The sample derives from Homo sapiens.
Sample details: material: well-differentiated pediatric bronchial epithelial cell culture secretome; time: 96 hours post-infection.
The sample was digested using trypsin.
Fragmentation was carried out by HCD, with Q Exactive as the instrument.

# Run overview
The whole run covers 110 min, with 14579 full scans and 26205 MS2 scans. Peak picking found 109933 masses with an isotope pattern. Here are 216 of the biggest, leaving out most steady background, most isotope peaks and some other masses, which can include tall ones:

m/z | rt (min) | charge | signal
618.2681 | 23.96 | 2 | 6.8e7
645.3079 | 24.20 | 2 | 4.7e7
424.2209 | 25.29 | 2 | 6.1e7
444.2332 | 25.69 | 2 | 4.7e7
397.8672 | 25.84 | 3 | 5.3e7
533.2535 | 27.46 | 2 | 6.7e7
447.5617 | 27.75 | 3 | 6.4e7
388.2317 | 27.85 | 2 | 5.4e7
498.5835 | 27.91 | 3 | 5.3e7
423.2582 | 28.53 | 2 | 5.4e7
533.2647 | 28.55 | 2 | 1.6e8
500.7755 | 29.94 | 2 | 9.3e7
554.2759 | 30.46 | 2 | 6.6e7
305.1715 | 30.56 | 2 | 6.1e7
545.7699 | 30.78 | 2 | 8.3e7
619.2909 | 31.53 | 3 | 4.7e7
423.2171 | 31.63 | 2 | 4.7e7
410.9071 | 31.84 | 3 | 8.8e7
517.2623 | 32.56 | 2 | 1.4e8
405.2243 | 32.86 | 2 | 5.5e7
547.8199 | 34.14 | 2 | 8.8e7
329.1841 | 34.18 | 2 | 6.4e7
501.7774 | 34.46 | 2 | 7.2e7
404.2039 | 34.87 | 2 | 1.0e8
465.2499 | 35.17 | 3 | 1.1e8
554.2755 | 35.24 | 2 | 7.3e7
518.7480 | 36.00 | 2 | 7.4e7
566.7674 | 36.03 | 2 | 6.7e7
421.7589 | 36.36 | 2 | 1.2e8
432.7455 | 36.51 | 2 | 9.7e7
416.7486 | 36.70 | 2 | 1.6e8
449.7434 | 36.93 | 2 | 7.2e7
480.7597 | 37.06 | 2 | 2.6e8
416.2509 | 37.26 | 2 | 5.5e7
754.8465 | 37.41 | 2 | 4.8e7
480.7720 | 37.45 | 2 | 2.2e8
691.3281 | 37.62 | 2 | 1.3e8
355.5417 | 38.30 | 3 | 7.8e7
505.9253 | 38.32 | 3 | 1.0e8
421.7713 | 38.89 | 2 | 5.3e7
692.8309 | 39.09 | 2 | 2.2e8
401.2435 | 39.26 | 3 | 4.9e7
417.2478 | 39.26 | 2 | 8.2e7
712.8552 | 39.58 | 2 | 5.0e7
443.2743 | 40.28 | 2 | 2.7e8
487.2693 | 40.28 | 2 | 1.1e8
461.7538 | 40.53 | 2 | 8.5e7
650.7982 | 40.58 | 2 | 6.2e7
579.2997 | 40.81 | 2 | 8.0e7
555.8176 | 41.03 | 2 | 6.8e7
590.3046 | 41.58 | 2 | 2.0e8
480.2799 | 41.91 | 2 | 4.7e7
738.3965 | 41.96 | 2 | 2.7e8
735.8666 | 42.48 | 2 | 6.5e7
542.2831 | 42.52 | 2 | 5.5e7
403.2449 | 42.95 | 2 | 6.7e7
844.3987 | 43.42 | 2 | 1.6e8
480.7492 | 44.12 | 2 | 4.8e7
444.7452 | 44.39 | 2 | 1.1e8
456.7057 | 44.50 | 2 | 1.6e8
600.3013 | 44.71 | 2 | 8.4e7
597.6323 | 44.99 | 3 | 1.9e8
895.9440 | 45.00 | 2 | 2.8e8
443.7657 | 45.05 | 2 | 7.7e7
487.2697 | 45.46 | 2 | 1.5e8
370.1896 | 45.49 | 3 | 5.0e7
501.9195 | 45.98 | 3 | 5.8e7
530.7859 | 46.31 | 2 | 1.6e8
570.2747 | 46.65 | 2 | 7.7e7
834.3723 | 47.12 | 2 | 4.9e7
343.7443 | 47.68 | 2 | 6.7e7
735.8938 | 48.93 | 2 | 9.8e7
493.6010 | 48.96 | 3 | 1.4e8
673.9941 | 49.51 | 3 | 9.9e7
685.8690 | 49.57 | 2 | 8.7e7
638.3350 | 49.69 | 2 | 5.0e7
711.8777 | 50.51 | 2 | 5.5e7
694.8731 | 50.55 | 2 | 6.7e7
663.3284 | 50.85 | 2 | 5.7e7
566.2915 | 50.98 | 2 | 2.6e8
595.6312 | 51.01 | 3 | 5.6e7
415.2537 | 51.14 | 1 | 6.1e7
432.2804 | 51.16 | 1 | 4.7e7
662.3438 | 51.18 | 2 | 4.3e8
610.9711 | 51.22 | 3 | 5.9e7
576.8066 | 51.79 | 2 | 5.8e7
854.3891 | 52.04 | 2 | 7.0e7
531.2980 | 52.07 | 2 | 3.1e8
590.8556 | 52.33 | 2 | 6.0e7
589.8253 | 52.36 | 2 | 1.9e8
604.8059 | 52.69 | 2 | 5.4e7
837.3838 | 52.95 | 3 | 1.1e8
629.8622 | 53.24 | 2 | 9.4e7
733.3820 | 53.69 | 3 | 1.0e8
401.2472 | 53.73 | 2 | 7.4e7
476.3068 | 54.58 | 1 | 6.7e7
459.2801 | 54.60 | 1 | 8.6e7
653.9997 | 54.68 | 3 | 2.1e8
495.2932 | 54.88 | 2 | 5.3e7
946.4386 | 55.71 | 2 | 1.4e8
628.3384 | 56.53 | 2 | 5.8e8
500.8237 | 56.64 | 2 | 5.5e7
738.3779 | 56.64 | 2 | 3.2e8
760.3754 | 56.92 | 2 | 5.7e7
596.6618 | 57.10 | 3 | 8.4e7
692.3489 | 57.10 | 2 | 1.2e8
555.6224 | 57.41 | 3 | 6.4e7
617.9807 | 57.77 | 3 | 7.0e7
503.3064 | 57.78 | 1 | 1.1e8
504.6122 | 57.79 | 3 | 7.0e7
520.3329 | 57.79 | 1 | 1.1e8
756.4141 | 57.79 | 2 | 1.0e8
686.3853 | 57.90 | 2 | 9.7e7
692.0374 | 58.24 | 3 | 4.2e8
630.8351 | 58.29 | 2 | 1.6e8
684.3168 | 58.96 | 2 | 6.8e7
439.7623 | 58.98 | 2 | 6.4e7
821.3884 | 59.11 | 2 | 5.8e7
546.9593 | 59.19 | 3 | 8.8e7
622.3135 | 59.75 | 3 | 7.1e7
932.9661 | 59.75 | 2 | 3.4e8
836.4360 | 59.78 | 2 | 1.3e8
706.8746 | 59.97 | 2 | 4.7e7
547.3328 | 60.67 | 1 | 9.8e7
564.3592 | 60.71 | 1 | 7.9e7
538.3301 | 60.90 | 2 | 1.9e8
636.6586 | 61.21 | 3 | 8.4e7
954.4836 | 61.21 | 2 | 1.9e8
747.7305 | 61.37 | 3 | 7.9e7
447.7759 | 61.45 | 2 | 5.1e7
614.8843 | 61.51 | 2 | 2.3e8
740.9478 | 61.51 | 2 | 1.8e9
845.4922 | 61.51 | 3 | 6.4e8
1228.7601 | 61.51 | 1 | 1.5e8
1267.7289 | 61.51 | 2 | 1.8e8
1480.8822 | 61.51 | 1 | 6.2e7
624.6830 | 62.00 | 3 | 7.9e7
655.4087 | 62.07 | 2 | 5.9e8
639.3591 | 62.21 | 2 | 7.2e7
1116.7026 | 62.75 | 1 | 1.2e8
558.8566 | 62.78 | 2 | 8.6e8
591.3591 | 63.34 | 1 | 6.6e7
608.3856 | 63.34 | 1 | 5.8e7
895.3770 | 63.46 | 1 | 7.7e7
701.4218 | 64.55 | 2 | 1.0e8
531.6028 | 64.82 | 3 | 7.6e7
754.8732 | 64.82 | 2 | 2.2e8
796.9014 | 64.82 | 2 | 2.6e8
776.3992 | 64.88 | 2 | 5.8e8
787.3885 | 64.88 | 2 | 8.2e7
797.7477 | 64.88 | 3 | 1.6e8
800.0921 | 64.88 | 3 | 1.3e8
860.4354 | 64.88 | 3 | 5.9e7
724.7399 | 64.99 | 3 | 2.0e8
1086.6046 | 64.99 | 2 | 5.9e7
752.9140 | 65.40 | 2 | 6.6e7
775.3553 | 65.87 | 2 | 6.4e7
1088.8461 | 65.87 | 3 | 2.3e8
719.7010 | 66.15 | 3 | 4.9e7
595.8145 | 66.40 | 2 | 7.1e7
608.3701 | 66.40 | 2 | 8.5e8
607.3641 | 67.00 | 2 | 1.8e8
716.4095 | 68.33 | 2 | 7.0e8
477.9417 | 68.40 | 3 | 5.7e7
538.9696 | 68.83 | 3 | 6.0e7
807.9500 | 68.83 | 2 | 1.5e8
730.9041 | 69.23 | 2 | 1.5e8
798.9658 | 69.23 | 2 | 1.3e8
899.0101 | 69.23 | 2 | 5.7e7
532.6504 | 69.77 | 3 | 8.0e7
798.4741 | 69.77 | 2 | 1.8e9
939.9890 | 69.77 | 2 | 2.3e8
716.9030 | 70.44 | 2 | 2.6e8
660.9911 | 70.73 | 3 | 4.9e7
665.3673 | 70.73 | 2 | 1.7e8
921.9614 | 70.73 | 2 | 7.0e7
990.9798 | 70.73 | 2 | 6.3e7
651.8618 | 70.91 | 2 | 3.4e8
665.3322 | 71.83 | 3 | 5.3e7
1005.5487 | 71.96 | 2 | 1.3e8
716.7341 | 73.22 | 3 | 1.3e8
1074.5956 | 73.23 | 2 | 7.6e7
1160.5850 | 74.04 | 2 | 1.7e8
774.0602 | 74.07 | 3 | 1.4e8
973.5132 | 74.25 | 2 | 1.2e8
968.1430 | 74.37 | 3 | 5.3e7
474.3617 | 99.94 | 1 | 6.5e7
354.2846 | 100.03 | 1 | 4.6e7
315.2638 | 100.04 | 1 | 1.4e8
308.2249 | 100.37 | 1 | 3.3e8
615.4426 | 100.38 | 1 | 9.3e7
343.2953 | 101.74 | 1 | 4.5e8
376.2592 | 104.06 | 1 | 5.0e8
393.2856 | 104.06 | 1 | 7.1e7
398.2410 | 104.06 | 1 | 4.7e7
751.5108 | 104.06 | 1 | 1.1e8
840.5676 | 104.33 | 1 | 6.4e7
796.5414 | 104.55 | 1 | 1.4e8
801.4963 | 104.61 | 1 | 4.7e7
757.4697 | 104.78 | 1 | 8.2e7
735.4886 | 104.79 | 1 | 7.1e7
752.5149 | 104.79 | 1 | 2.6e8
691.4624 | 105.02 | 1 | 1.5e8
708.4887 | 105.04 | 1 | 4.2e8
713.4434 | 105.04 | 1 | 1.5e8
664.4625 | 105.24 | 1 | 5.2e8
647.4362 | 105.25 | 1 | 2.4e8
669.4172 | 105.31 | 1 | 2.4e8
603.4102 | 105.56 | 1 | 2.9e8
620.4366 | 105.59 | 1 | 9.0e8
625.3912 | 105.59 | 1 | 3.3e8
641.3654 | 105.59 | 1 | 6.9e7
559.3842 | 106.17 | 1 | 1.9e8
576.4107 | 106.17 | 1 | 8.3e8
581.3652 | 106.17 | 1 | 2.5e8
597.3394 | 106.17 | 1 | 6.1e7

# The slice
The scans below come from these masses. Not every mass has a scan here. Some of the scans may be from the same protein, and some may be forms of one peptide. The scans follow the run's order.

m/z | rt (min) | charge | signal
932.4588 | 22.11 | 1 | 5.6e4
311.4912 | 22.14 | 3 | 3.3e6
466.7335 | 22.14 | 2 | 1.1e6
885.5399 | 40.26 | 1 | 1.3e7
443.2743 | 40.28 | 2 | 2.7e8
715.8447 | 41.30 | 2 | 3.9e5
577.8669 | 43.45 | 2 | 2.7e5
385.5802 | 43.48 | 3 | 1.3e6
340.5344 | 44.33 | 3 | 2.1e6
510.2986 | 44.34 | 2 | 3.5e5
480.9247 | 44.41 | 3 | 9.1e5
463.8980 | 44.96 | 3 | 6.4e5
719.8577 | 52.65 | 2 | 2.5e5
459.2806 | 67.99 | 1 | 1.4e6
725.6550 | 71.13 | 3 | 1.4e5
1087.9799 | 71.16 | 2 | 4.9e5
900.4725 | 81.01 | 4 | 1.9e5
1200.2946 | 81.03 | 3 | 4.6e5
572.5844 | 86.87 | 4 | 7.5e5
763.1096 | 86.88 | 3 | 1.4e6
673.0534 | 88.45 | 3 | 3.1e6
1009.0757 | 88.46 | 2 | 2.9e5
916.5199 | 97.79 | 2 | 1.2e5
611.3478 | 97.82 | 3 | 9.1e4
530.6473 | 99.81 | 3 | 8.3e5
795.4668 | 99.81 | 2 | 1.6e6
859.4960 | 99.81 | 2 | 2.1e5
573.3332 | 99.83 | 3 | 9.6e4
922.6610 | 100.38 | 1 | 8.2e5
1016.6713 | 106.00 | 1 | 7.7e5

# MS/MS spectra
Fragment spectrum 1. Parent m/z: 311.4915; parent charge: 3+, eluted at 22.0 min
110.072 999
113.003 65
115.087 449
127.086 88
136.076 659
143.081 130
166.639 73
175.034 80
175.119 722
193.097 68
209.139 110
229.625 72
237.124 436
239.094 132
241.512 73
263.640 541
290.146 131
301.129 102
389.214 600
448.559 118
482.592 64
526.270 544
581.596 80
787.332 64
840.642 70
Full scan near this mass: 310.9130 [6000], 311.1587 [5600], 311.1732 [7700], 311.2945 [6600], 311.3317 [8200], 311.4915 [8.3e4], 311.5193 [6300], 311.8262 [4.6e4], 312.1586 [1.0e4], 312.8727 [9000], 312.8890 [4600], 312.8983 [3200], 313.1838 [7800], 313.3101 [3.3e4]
Identified fragments: immonium H = 110.072; a2 = 115.087; immonium Y = 136.076; b2 = 143.081; y1 = 175.119; y4^2 = 263.640; y2 = 290.146; int YH = 301.129; y3 = 389.214; y4 = 526.270
Best candidate: AATYHVDR 0.99
From: Serpin B3 (SERPINB3, P29508) (or a close relative)

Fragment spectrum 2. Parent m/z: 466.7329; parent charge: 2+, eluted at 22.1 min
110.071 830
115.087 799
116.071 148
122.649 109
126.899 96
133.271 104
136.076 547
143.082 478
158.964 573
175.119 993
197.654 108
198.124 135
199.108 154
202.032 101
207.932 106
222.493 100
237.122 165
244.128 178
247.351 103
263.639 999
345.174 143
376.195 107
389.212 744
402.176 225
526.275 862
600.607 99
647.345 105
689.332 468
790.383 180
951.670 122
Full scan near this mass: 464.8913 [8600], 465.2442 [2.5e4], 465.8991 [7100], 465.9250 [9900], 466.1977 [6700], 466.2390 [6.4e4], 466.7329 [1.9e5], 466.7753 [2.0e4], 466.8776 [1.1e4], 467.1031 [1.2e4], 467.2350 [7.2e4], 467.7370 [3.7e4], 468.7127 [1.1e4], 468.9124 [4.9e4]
Same neutral mass as scan 1, at another charge and at about the same time. The peaks in common include that scan's b2, y1, y3, y4 and y4^2.
Identified fragments: immonium H = 110.071; a2 = 115.087; immonium Y = 136.076; b2 = 143.082; y1 = 175.119; b3 = 244.128; y4^2 = 263.639; y5^2 = 345.174; y3 = 389.212; int TYH = 402.176; y4 = 526.275; y5 = 689.332; y6 = 790.383
Best candidate: AATYHVDR 0.99
From: Serpin B3 (SERPINB3, P29508) (or a close relative)

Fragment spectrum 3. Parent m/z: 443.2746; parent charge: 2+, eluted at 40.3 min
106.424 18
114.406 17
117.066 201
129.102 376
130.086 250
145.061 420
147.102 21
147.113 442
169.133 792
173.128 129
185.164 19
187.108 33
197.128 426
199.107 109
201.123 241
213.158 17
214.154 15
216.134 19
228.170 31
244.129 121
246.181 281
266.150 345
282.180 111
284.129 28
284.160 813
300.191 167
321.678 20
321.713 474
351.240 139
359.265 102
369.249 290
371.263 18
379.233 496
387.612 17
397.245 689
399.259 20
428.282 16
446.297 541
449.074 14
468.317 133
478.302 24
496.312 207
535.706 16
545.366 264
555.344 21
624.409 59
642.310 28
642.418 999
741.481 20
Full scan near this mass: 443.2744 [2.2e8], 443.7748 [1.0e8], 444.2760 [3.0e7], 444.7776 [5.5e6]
Identified fragments: a2 = 117.066; y1-H2O = 129.102; y1-NH3 = 130.086; b2 = 145.061; y1 = 147.113; int VP-CO = 169.133; int SL-CO = 173.128; int LV-CO = 185.164; int VS = 187.108; int VP = 197.128; int SL = 201.123; int LV = 213.158; a3 = 216.134; y2-H2O = 228.170; b3 = 244.129; y2 = 246.181; int PVS-H2O = 266.150; int VSL-H2O = 282.180; int PVS = 284.160; int VSL = 300.191; y6^2 = 321.713; y3 = 359.265; int PVSL = 397.245; int VSLV = 399.259; y4-H2O = 428.282; y4 = 446.297; int PVSLV = 496.312; y5 = 545.366; y6-H2O = 624.409; y6 = 642.418; y7 = 741.481
Best candidate: SGVPVSLVK 0.99
From: BPI fold-containing family B member 1 (BPIFB1, Q8TDL5)

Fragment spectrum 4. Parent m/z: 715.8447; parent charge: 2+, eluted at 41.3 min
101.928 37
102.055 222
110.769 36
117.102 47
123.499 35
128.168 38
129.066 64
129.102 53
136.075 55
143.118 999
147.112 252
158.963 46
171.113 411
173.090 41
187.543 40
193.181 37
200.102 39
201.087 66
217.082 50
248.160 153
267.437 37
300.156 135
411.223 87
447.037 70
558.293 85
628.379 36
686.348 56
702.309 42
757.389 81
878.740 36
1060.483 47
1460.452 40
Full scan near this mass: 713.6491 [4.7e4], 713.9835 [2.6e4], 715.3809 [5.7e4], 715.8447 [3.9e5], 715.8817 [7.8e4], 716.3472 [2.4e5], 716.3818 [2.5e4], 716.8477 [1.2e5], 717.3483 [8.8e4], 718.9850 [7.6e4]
Identified fragments: immonium E = 102.055; y1-H2O = 129.102; immonium Y = 136.075; a2 = 143.118; y1 = 147.112; b2 = 171.113; int EA-CO = 173.090; int AQ = 200.102; int EA = 201.087; int SE = 217.082; y2 = 248.160; b3 = 300.156; y3 = 411.223; y4 = 558.293; y5 = 686.348; y6 = 757.389; y9 = 1060.483
Best candidate: GIEASSEAQFYTK 0.99
From: BPI fold-containing family B member 1 (BPIFB1, Q8TDL5)

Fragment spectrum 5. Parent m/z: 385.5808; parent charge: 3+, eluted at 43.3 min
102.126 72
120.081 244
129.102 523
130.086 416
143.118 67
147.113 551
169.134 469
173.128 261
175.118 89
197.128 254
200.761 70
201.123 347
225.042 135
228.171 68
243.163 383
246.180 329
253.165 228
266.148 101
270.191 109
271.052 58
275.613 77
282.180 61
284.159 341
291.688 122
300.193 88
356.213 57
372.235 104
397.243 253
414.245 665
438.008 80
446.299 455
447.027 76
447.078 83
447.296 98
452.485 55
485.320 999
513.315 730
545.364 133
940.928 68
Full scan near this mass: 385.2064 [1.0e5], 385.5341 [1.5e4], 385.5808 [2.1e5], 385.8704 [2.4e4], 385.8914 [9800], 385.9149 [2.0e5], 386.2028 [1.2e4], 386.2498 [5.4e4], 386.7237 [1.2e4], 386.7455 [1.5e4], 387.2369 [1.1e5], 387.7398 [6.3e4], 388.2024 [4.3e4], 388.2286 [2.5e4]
Compared with scan 3, the neutral mass is about 269.19 Da heavier. Shared peaks include that scan's y1, y2, y4 and y5. Moved by the same mass: that scan's b2 to 414.245 (b4 here), b3 to 513.315 (b5 here).
Identified fragments: y1-H2O = 129.102; y1-NH3 = 130.086; y1 = 147.113; y2-H2O = 228.171; y2 = 246.180; b2-NH3 = 253.165; int PVS-H2O = 266.148; b2 = 270.191; int VSL-H2O = 282.180; int PVS = 284.159; int VSL = 300.193; int PVSL = 397.243; b4 = 414.245; y4 = 446.299; a5 = 485.320; b5 = 513.315; y5 = 545.364
Best candidate: LRSGVPVSLVK 0.99
From: BPI fold-containing family B member 1 (BPIFB1, Q8TDL5)

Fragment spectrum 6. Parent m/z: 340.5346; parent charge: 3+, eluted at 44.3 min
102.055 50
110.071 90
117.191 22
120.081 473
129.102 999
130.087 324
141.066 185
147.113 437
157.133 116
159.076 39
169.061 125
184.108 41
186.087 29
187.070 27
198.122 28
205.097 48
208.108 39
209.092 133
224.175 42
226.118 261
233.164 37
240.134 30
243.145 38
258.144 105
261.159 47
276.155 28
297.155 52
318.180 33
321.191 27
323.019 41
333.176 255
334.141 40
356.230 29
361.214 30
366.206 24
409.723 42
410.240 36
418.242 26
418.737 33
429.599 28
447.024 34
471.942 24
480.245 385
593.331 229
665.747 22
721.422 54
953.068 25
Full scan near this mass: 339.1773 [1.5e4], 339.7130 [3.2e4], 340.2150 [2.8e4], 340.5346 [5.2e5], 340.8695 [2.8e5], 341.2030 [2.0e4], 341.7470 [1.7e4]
Identified fragments: immonium E = 102.055; immonium F = 120.081; y1-H2O = 129.102; y1-NH3 = 130.087; y1 = 147.113; a2 = 157.133; int GE-CO = 159.076; int GE-H2O = 169.061; int AN = 186.087; int GE = 187.070; int FG = 205.097; int LF-CO = 233.164; int NK = 243.145; y2-H2O = 258.144; int LF = 261.159; y2 = 276.155; int LFG = 318.180; y3 = 333.176; int FGE = 334.141; int NKL = 356.230; y6^2 = 361.214; y7-NH3^2 = 409.723; b4-NH3 = 410.240; y7^2 = 418.242; y4 = 480.245; y5 = 593.331; y6 = 721.422
Best candidate: IANKLFGEK 0.99
From: Serpin B3 (SERPINB3, P29508) (or a close relative)

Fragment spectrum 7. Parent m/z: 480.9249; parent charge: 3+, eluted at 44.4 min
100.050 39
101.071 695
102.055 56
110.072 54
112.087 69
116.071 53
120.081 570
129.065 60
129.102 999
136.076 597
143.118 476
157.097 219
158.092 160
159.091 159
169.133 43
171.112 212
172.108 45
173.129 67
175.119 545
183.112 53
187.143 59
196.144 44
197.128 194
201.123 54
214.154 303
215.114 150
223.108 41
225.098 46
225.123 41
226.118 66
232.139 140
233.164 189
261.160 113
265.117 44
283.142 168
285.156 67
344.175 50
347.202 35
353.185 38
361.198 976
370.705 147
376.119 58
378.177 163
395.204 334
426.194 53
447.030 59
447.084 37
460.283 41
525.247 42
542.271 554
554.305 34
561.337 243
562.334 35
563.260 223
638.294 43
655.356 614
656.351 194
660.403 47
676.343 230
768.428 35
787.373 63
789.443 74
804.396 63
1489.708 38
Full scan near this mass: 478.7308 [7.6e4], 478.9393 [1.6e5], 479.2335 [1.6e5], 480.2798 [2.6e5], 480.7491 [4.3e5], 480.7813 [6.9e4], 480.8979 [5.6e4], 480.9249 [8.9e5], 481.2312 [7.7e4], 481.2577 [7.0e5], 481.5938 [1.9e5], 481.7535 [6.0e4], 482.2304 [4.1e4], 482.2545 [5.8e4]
Identified fragments: a1 = 101.071; immonium R-NH3 = 112.087; immonium F = 120.081; immonium Y = 136.076; y1-NH3 = 158.092; int SI-CO = 173.129; y1 = 175.119; int SI-H2O = 183.112; int SI = 201.123; a2 = 215.114; b2-H2O = 225.098; y2 = 232.139; int LF-CO = 233.164; int LF = 261.160; y3-NH3 = 378.177; y3 = 395.204; y4-NH3 = 525.247; y4 = 542.271; y5 = 655.356; y6 = 768.428
Best candidate: QNKTNSILFYGR 0.99
From: Serpin B3 (SERPINB3, P29508) (or a close relative)
Likely interfering peptide: GVQLSDWR, charge 2, m/z 480.75; its peaks: b2 = 157.097; b3 = 285.156; y2 = 361.198; y4 = 563.260; y5 = 676.343; y6 = 804.396

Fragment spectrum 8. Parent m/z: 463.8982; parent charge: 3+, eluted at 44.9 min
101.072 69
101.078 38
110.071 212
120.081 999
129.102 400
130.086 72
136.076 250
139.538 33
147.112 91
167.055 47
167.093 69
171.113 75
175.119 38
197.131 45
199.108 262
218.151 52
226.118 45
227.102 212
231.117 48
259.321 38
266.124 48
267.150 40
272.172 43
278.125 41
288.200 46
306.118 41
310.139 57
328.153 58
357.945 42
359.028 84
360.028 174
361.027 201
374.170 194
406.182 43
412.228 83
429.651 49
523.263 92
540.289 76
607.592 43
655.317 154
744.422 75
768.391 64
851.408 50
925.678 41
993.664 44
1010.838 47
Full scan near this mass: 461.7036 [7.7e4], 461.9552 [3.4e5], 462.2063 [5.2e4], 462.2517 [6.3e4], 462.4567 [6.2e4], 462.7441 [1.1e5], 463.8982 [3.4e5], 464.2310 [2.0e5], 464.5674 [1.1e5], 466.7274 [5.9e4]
Identified fragments: immonium Q = 101.072; immonium H = 110.071; immonium F = 120.081; y1-H2O = 129.102; y1-NH3 = 130.086; y1 = 147.112; a2 = 171.113; b2 = 199.108; y2 = 218.151; int PE = 227.102; int GHA = 266.124; b3-H2O = 310.139; b3 = 328.153; int PEF = 374.170; y4 = 412.228; y5-NH3 = 523.263; y5 = 540.289; y6 = 655.317; y7 = 768.391
Best candidate: TPEFFIDQGHAK 0.99
From: BPI fold-containing family B member 1 (BPIFB1, Q8TDL5)

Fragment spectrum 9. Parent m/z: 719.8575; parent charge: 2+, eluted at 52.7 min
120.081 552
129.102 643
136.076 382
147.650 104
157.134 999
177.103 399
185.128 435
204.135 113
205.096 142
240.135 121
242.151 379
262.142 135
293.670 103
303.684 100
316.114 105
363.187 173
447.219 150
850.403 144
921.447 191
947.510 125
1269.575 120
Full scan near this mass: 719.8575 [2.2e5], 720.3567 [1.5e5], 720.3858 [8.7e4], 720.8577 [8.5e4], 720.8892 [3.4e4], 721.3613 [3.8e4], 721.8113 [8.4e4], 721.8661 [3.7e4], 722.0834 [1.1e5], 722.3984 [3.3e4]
Identified fragments: immonium F = 120.081; a2 = 157.134; int GF-CO = 177.103; b2 = 185.128; int GF = 205.096; b3 = 242.151; y2 = 262.142; y3 = 363.187; y8 = 850.403; y9 = 921.447
Best candidate: ALGFEAAESSLTKD 0.90
From: BPI fold-containing family B member 1 (BPIFB1, Q8TDL5)

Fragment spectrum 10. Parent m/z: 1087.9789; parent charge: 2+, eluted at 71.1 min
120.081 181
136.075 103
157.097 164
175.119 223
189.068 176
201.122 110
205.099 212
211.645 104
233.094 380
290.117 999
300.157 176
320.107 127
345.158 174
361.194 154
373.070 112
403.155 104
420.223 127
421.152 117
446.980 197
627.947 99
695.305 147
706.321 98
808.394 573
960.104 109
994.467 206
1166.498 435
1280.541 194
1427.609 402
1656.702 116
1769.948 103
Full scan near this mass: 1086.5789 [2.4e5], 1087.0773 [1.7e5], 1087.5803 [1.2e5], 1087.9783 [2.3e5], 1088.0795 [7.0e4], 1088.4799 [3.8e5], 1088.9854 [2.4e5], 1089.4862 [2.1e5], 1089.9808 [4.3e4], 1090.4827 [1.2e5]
Identified fragments: immonium F = 120.081; y1 = 175.119; int MG = 189.068; int LS = 201.122; a2 = 205.099; b2 = 233.094; b3 = 290.117; int MGM = 320.107; b4-H2O = 403.155; y4 = 420.223; b4 = 421.152; y7 = 695.305; y8 = 808.394; y10 = 994.467; y12 = 1166.498; y13 = 1280.541; y14 = 1427.609
Best candidate: TMGMVDIFNGDADLSGMTGSR 0.99
From: Serpin B3 (SERPINB3, P29508)

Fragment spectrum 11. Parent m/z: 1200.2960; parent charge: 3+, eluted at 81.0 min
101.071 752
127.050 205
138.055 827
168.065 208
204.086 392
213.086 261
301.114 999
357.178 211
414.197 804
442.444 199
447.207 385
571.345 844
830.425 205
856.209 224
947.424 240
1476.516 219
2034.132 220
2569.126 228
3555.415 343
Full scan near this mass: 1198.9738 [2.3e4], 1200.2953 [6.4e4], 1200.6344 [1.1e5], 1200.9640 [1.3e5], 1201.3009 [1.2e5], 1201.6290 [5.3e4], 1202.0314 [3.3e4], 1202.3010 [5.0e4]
Identified fragments: immonium Q = 101.071; b3 = 301.114; int DQL = 357.178; b4 = 414.197; y5 = 571.345
Best candidate: GDQLILNLNNISSDRIQLMNSGIGWFQPDVLK 0.60
From: BPI fold-containing family B member 1 (BPIFB1, Q8TDL5), if the peptide is right

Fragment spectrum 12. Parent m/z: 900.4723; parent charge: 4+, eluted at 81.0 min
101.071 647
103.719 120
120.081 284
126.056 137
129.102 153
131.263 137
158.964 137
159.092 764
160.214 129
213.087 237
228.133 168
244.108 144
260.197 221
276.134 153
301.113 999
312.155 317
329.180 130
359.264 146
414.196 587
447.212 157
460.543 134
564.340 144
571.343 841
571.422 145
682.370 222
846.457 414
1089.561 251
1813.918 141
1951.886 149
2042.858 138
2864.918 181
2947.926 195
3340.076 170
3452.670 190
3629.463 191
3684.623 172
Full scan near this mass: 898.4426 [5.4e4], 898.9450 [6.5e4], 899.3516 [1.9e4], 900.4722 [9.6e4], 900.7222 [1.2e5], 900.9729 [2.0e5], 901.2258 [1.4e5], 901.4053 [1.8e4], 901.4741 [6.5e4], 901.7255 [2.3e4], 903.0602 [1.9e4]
Identified fragments: immonium Q = 101.071; immonium F = 120.081; y1-H2O = 129.102; immonium W = 159.092; int PD = 213.087; int LN = 228.133; int GW = 244.108; y2 = 260.197; int FQ = 276.134; b3 = 301.113; int PDV = 312.155; y3 = 359.264; b4 = 414.196; y5 = 571.343; y6-NH3 = 682.370; y9 = 1089.561
Best candidate: GDQLILNLNNISSDRIQLMNSGIGWFQPDVLK 0.60
From: BPI fold-containing family B member 1 (BPIFB1, Q8TDL5), if the peptide is right

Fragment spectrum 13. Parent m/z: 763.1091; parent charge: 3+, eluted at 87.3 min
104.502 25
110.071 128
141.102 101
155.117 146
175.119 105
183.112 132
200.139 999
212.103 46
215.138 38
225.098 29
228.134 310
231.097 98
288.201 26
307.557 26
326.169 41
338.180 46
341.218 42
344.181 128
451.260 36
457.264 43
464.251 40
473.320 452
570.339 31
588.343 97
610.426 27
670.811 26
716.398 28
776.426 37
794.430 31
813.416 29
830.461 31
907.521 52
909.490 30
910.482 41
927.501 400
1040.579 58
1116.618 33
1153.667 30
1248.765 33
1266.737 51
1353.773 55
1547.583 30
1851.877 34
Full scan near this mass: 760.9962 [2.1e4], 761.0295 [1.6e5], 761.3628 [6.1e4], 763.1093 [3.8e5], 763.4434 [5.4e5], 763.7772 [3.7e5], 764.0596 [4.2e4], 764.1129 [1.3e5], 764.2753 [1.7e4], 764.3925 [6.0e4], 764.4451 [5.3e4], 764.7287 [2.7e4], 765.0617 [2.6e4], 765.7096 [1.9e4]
Identified fragments: immonium H = 110.071; y1 = 175.119; a2 = 200.139; int PN = 212.103; int IT = 215.138; int HS = 225.098; b2 = 228.134; int TE = 231.097; y2 = 288.201; int ITE-H2O = 326.169; int IHS = 338.180; b3 = 341.218; int ITE = 344.181; int IITE = 457.264; y8^2 = 464.251; y4 = 473.320; y5 = 588.343; y6 = 716.398; y7-NH3 = 813.416; y8-NH3 = 910.482; y8 = 927.501; y9 = 1040.579; y10 = 1153.667; y11 = 1266.737; y12 = 1353.773
Best candidate: NIITEIIHSILLPNQN(deam)GKLR 0.98
From: BPI fold-containing family B member 1 (BPIFB1, Q8TDL5)

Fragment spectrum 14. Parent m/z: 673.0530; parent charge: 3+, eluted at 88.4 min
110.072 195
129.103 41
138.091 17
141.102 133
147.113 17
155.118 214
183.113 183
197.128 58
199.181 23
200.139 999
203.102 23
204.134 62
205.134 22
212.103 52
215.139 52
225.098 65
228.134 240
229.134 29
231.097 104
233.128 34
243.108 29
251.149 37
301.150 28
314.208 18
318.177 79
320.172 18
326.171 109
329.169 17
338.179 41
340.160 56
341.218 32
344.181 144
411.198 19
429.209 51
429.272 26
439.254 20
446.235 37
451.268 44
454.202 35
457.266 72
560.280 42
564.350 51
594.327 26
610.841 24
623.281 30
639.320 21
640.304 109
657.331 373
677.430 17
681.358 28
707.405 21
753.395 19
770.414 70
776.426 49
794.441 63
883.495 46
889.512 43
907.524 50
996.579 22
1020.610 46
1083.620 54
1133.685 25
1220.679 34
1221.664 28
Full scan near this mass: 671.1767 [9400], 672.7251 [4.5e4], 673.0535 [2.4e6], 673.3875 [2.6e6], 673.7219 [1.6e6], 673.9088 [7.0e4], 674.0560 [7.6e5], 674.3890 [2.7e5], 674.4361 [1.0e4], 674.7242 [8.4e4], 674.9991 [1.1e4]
Relative to scan 13, the neutral mass is about 270.17 Da lighter. Recurring here: that scan's b2 and b3. Moved by the same mass, divided by the ion's charge: scan 13's y5 to 318.177 (y3 here), y6 to 446.235 (y4 here), y8 to 657.331 (y6 here), y8^2 to 329.169 (y6^2 here), y9 to 770.414 (y7 here).
Identified fragments: immonium H = 110.072; y1-H2O = 129.103; y1 = 147.113; int IT-H2O = 197.128; a2 = 200.139; int TE-CO = 203.102; y2 = 204.134; int PN = 212.103; int IT = 215.139; int HS = 225.098; b2 = 228.134; int TE = 231.097; int NQ = 243.108; int IH = 251.149; y3-NH3 = 301.150; int SIL = 314.208; y3 = 318.177; int IHS-H2O = 320.172; int ITE-H2O = 326.171; y6^2 = 329.169; int IHS = 338.179; int PNQ = 340.160; b3 = 341.218; int ITE = 344.181; y4-NH3 = 429.209; y4 = 446.235; int IIHS = 451.268; int PNQN = 454.202; int IITE = 457.266; y5 = 560.280; y11^2 = 610.841; y6-NH3 = 640.304; y6 = 657.331; y7-NH3 = 753.395; y7 = 770.414; y8 = 883.495; y9 = 996.579; y10 = 1083.620; y11 = 1220.679
Best candidate: NIITEIIHSILLPNQNGK 0.99
From: BPI fold-containing family B member 1 (BPIFB1, Q8TDL5)

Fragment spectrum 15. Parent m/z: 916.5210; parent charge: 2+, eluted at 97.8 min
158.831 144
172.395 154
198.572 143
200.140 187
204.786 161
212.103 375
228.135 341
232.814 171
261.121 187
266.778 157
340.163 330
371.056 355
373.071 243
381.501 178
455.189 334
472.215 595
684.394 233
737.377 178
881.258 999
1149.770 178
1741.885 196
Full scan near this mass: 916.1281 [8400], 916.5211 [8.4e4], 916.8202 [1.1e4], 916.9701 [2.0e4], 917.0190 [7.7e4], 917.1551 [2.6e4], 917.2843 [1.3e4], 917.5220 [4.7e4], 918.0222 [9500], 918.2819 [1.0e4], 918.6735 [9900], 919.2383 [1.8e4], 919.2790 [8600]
Against scan 14, the neutral mass is about 185.11 Da lighter. Shared peaks include that scan's b2. Moved by the same mass: scan 14's y4 to 261.121 (y2 here), y6 to 472.215 (y4 here).
Identified fragments: a2 = 200.140; b2 = 228.135; y2 = 261.121; int PNQ = 340.163; y4-NH3 = 455.189; y4 = 472.215; b6 = 684.394
Best candidate: NIITEIIHSILLPNQN 0.85
From: BPI fold-containing family B member 1 (BPIFB1, Q8TDL5)

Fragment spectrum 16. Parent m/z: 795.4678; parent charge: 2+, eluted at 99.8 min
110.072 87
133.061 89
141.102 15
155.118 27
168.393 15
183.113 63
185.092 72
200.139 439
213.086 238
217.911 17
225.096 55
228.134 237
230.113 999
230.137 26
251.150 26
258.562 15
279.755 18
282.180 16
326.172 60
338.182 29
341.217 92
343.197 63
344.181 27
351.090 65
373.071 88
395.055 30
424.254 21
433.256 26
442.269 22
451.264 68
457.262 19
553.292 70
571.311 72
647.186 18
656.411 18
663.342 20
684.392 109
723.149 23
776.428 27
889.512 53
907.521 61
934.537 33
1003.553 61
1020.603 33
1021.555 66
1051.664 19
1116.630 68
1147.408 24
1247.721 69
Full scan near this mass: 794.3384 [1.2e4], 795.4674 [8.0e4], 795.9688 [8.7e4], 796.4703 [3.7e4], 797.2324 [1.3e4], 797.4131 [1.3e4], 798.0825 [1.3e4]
Against scan 15, the neutral mass is about 242.11 Da lighter. The peaks in common include scan 15's b2 and b6. Moved by the same mass: scan 15's y4 to 230.113 (y2 here).
Identified fragments: immonium H = 110.072; y1 = 133.061; a2 = 200.139; y2-NH3 = 213.086; int HS = 225.096; b2 = 228.134; y2 = 230.113; int IH = 251.150; y3-NH3 = 326.172; int IHS = 338.182; b3 = 341.217; y3 = 343.197; int ITE = 344.181; b4-H2O = 424.254; b4 = 442.269; int IIHS = 451.264; int IITE = 457.262; b5-H2O = 553.292; b5 = 571.311; b6 = 684.392; y7-NH3 = 776.428; y8-NH3 = 889.512; b8 = 934.537; b9-H2O = 1003.553; b9 = 1021.555; b10-H2O = 1116.630; b11 = 1247.721
Best candidate: NIITEIIHSILLPN 0.99
From: BPI fold-containing family B member 1 (BPIFB1, Q8TDL5)

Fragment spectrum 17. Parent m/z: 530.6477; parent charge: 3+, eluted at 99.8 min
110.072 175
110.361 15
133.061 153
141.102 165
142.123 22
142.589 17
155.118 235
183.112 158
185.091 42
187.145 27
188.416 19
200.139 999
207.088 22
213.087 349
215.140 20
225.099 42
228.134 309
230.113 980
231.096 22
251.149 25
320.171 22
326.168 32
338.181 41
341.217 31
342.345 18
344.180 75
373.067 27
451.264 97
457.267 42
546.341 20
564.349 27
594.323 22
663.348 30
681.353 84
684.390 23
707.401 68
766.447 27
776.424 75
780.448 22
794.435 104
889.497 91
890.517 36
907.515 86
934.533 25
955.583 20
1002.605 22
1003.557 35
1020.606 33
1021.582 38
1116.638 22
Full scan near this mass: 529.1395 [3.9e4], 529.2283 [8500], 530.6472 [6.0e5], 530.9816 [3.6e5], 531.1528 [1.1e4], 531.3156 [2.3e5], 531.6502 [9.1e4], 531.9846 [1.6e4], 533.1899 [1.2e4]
Same neutral mass as scan 16, at another charge and at about the same time. Recurring here: that scan's b2, b3, b6, b8, y1 and y2.
Identified fragments: immonium H = 110.072; y1 = 133.061; int IT-CO = 187.145; a2 = 200.139; int HS-H2O = 207.088; y2-NH3 = 213.087; int IT = 215.140; int HS = 225.099; b2 = 228.134; y2 = 230.113; int TE = 231.096; int IH = 251.149; int IHS-H2O = 320.171; y3-NH3 = 326.168; int IHS = 338.181; b3 = 341.217; int ITE = 344.180; int IIHS = 451.264; int IITE = 457.267; b6 = 684.390; y7-NH3 = 776.424; b7-NH3 = 780.448; b8 = 934.533; y9-NH3 = 1002.605; b9-H2O = 1003.557; b10-H2O = 1116.638
Best candidate: NIITEIIHSILLPN 0.99
From: BPI fold-containing family B member 1 (BPIFB1, Q8TDL5)

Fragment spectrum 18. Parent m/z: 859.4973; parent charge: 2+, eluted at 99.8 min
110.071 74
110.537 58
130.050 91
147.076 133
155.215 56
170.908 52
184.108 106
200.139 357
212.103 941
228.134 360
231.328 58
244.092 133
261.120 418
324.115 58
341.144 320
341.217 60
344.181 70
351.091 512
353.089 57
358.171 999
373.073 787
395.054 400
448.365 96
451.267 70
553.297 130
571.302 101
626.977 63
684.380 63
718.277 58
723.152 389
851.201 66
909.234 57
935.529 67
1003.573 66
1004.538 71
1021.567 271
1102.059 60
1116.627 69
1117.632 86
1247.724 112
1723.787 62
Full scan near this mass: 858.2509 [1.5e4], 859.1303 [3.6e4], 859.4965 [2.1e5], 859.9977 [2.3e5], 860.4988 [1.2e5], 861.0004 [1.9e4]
Against scan 15, this peptide measures about 114.05 Da lighter. Shared peaks include scan 15's b2. Shifted by that mass: scan 15's y2 to 147.076 (y1 here), y4 to 358.171 (y3 here).
Identified fragments: immonium H = 110.071; y1-NH3 = 130.050; y1 = 147.076; int PN-CO = 184.108; a2 = 200.139; int PN = 212.103; b2 = 228.134; y2-NH3 = 244.092; y2 = 261.120; y3-NH3 = 341.144; b3 = 341.217; int ITE = 344.181; y3 = 358.171; int IIHS = 451.267; b5-H2O = 553.297; b5 = 571.302; b9-NH3 = 1004.538; b9 = 1021.567; b10-H2O = 1116.627; b10-NH3 = 1117.632; b11 = 1247.724
Best candidate: NIITEIIHSILLPNQ 0.99
From: BPI fold-containing family B member 1 (BPIFB1, Q8TDL5)

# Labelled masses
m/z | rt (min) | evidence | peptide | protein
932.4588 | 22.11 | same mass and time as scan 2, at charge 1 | AATYHVDR | SERPINB3 (or a close relative)
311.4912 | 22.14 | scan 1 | AATYHVDR | SERPINB3 (or a close relative)
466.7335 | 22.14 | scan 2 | AATYHVDR | SERPINB3 (or a close relative)
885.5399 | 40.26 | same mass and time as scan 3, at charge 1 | SGVPVSLVK | BPIFB1
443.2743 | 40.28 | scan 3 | SGVPVSLVK | BPIFB1
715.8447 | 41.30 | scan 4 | GIEASSEAQFYTK | BPIFB1
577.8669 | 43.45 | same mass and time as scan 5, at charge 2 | LRSGVPVSLVK | BPIFB1
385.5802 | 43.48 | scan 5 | LRSGVPVSLVK | BPIFB1
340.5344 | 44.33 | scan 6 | IANKLFGEK | SERPINB3 (or a close relative)
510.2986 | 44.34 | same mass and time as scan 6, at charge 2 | IANKLFGEK | SERPINB3 (or a close relative)
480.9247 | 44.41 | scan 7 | QNKTNSILFYGR | SERPINB3 (or a close relative)
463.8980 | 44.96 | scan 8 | TPEFFIDQGHAK | BPIFB1
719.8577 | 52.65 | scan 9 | ALGFEAAESSLTKD | BPIFB1
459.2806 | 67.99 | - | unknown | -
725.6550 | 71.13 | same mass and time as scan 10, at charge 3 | TMGMVDIFNGDADLSGMTGSR | SERPINB3
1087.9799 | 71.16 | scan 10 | TMGMVDIFNGDADLSGMTGSR | SERPINB3
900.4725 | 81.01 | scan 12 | GDQLILNLNNISSDRIQLMNSGIGWFQPDVLK (uncertain) | BPIFB1, if the peptide is right
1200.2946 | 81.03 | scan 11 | GDQLILNLNNISSDRIQLMNSGIGWFQPDVLK (uncertain) | BPIFB1, if the peptide is right
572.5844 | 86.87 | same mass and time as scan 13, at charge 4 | NIITEIIHSILLPNQN(deam)GKLR | BPIFB1
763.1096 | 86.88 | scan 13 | NIITEIIHSILLPNQN(deam)GKLR | BPIFB1
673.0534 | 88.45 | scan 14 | NIITEIIHSILLPNQNGK | BPIFB1
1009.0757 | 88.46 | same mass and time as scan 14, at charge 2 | NIITEIIHSILLPNQNGK | BPIFB1
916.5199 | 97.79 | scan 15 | NIITEIIHSILLPNQN | BPIFB1
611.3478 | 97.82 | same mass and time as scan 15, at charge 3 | NIITEIIHSILLPNQN | BPIFB1
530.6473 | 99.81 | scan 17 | NIITEIIHSILLPN | BPIFB1
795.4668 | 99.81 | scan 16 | NIITEIIHSILLPN | BPIFB1
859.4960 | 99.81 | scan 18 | NIITEIIHSILLPNQ | BPIFB1
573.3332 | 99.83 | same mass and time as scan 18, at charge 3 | NIITEIIHSILLPNQ | BPIFB1
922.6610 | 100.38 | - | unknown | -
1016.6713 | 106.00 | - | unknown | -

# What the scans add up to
- Scans 1, 2, 6, 7 and 10: 4 peptides of Serpin B3 (SERPINB3, P29508). These scans cover residues 70-77, 103-111, 301-321 and 375-386 of its 390 residues. 3 of the peptides could also come from a close relative.
- Scans 3, 4, 5, 8, 9, 13, 14, 15, 16, 17 and 18: 10 peptides of BPI fold-containing family B member 1 (BPIFB1, Q8TDL5). These scans cover residues 345-356, 379-391 and 424-466 of its 484 residues. Scans 11 and 12 may belong here too.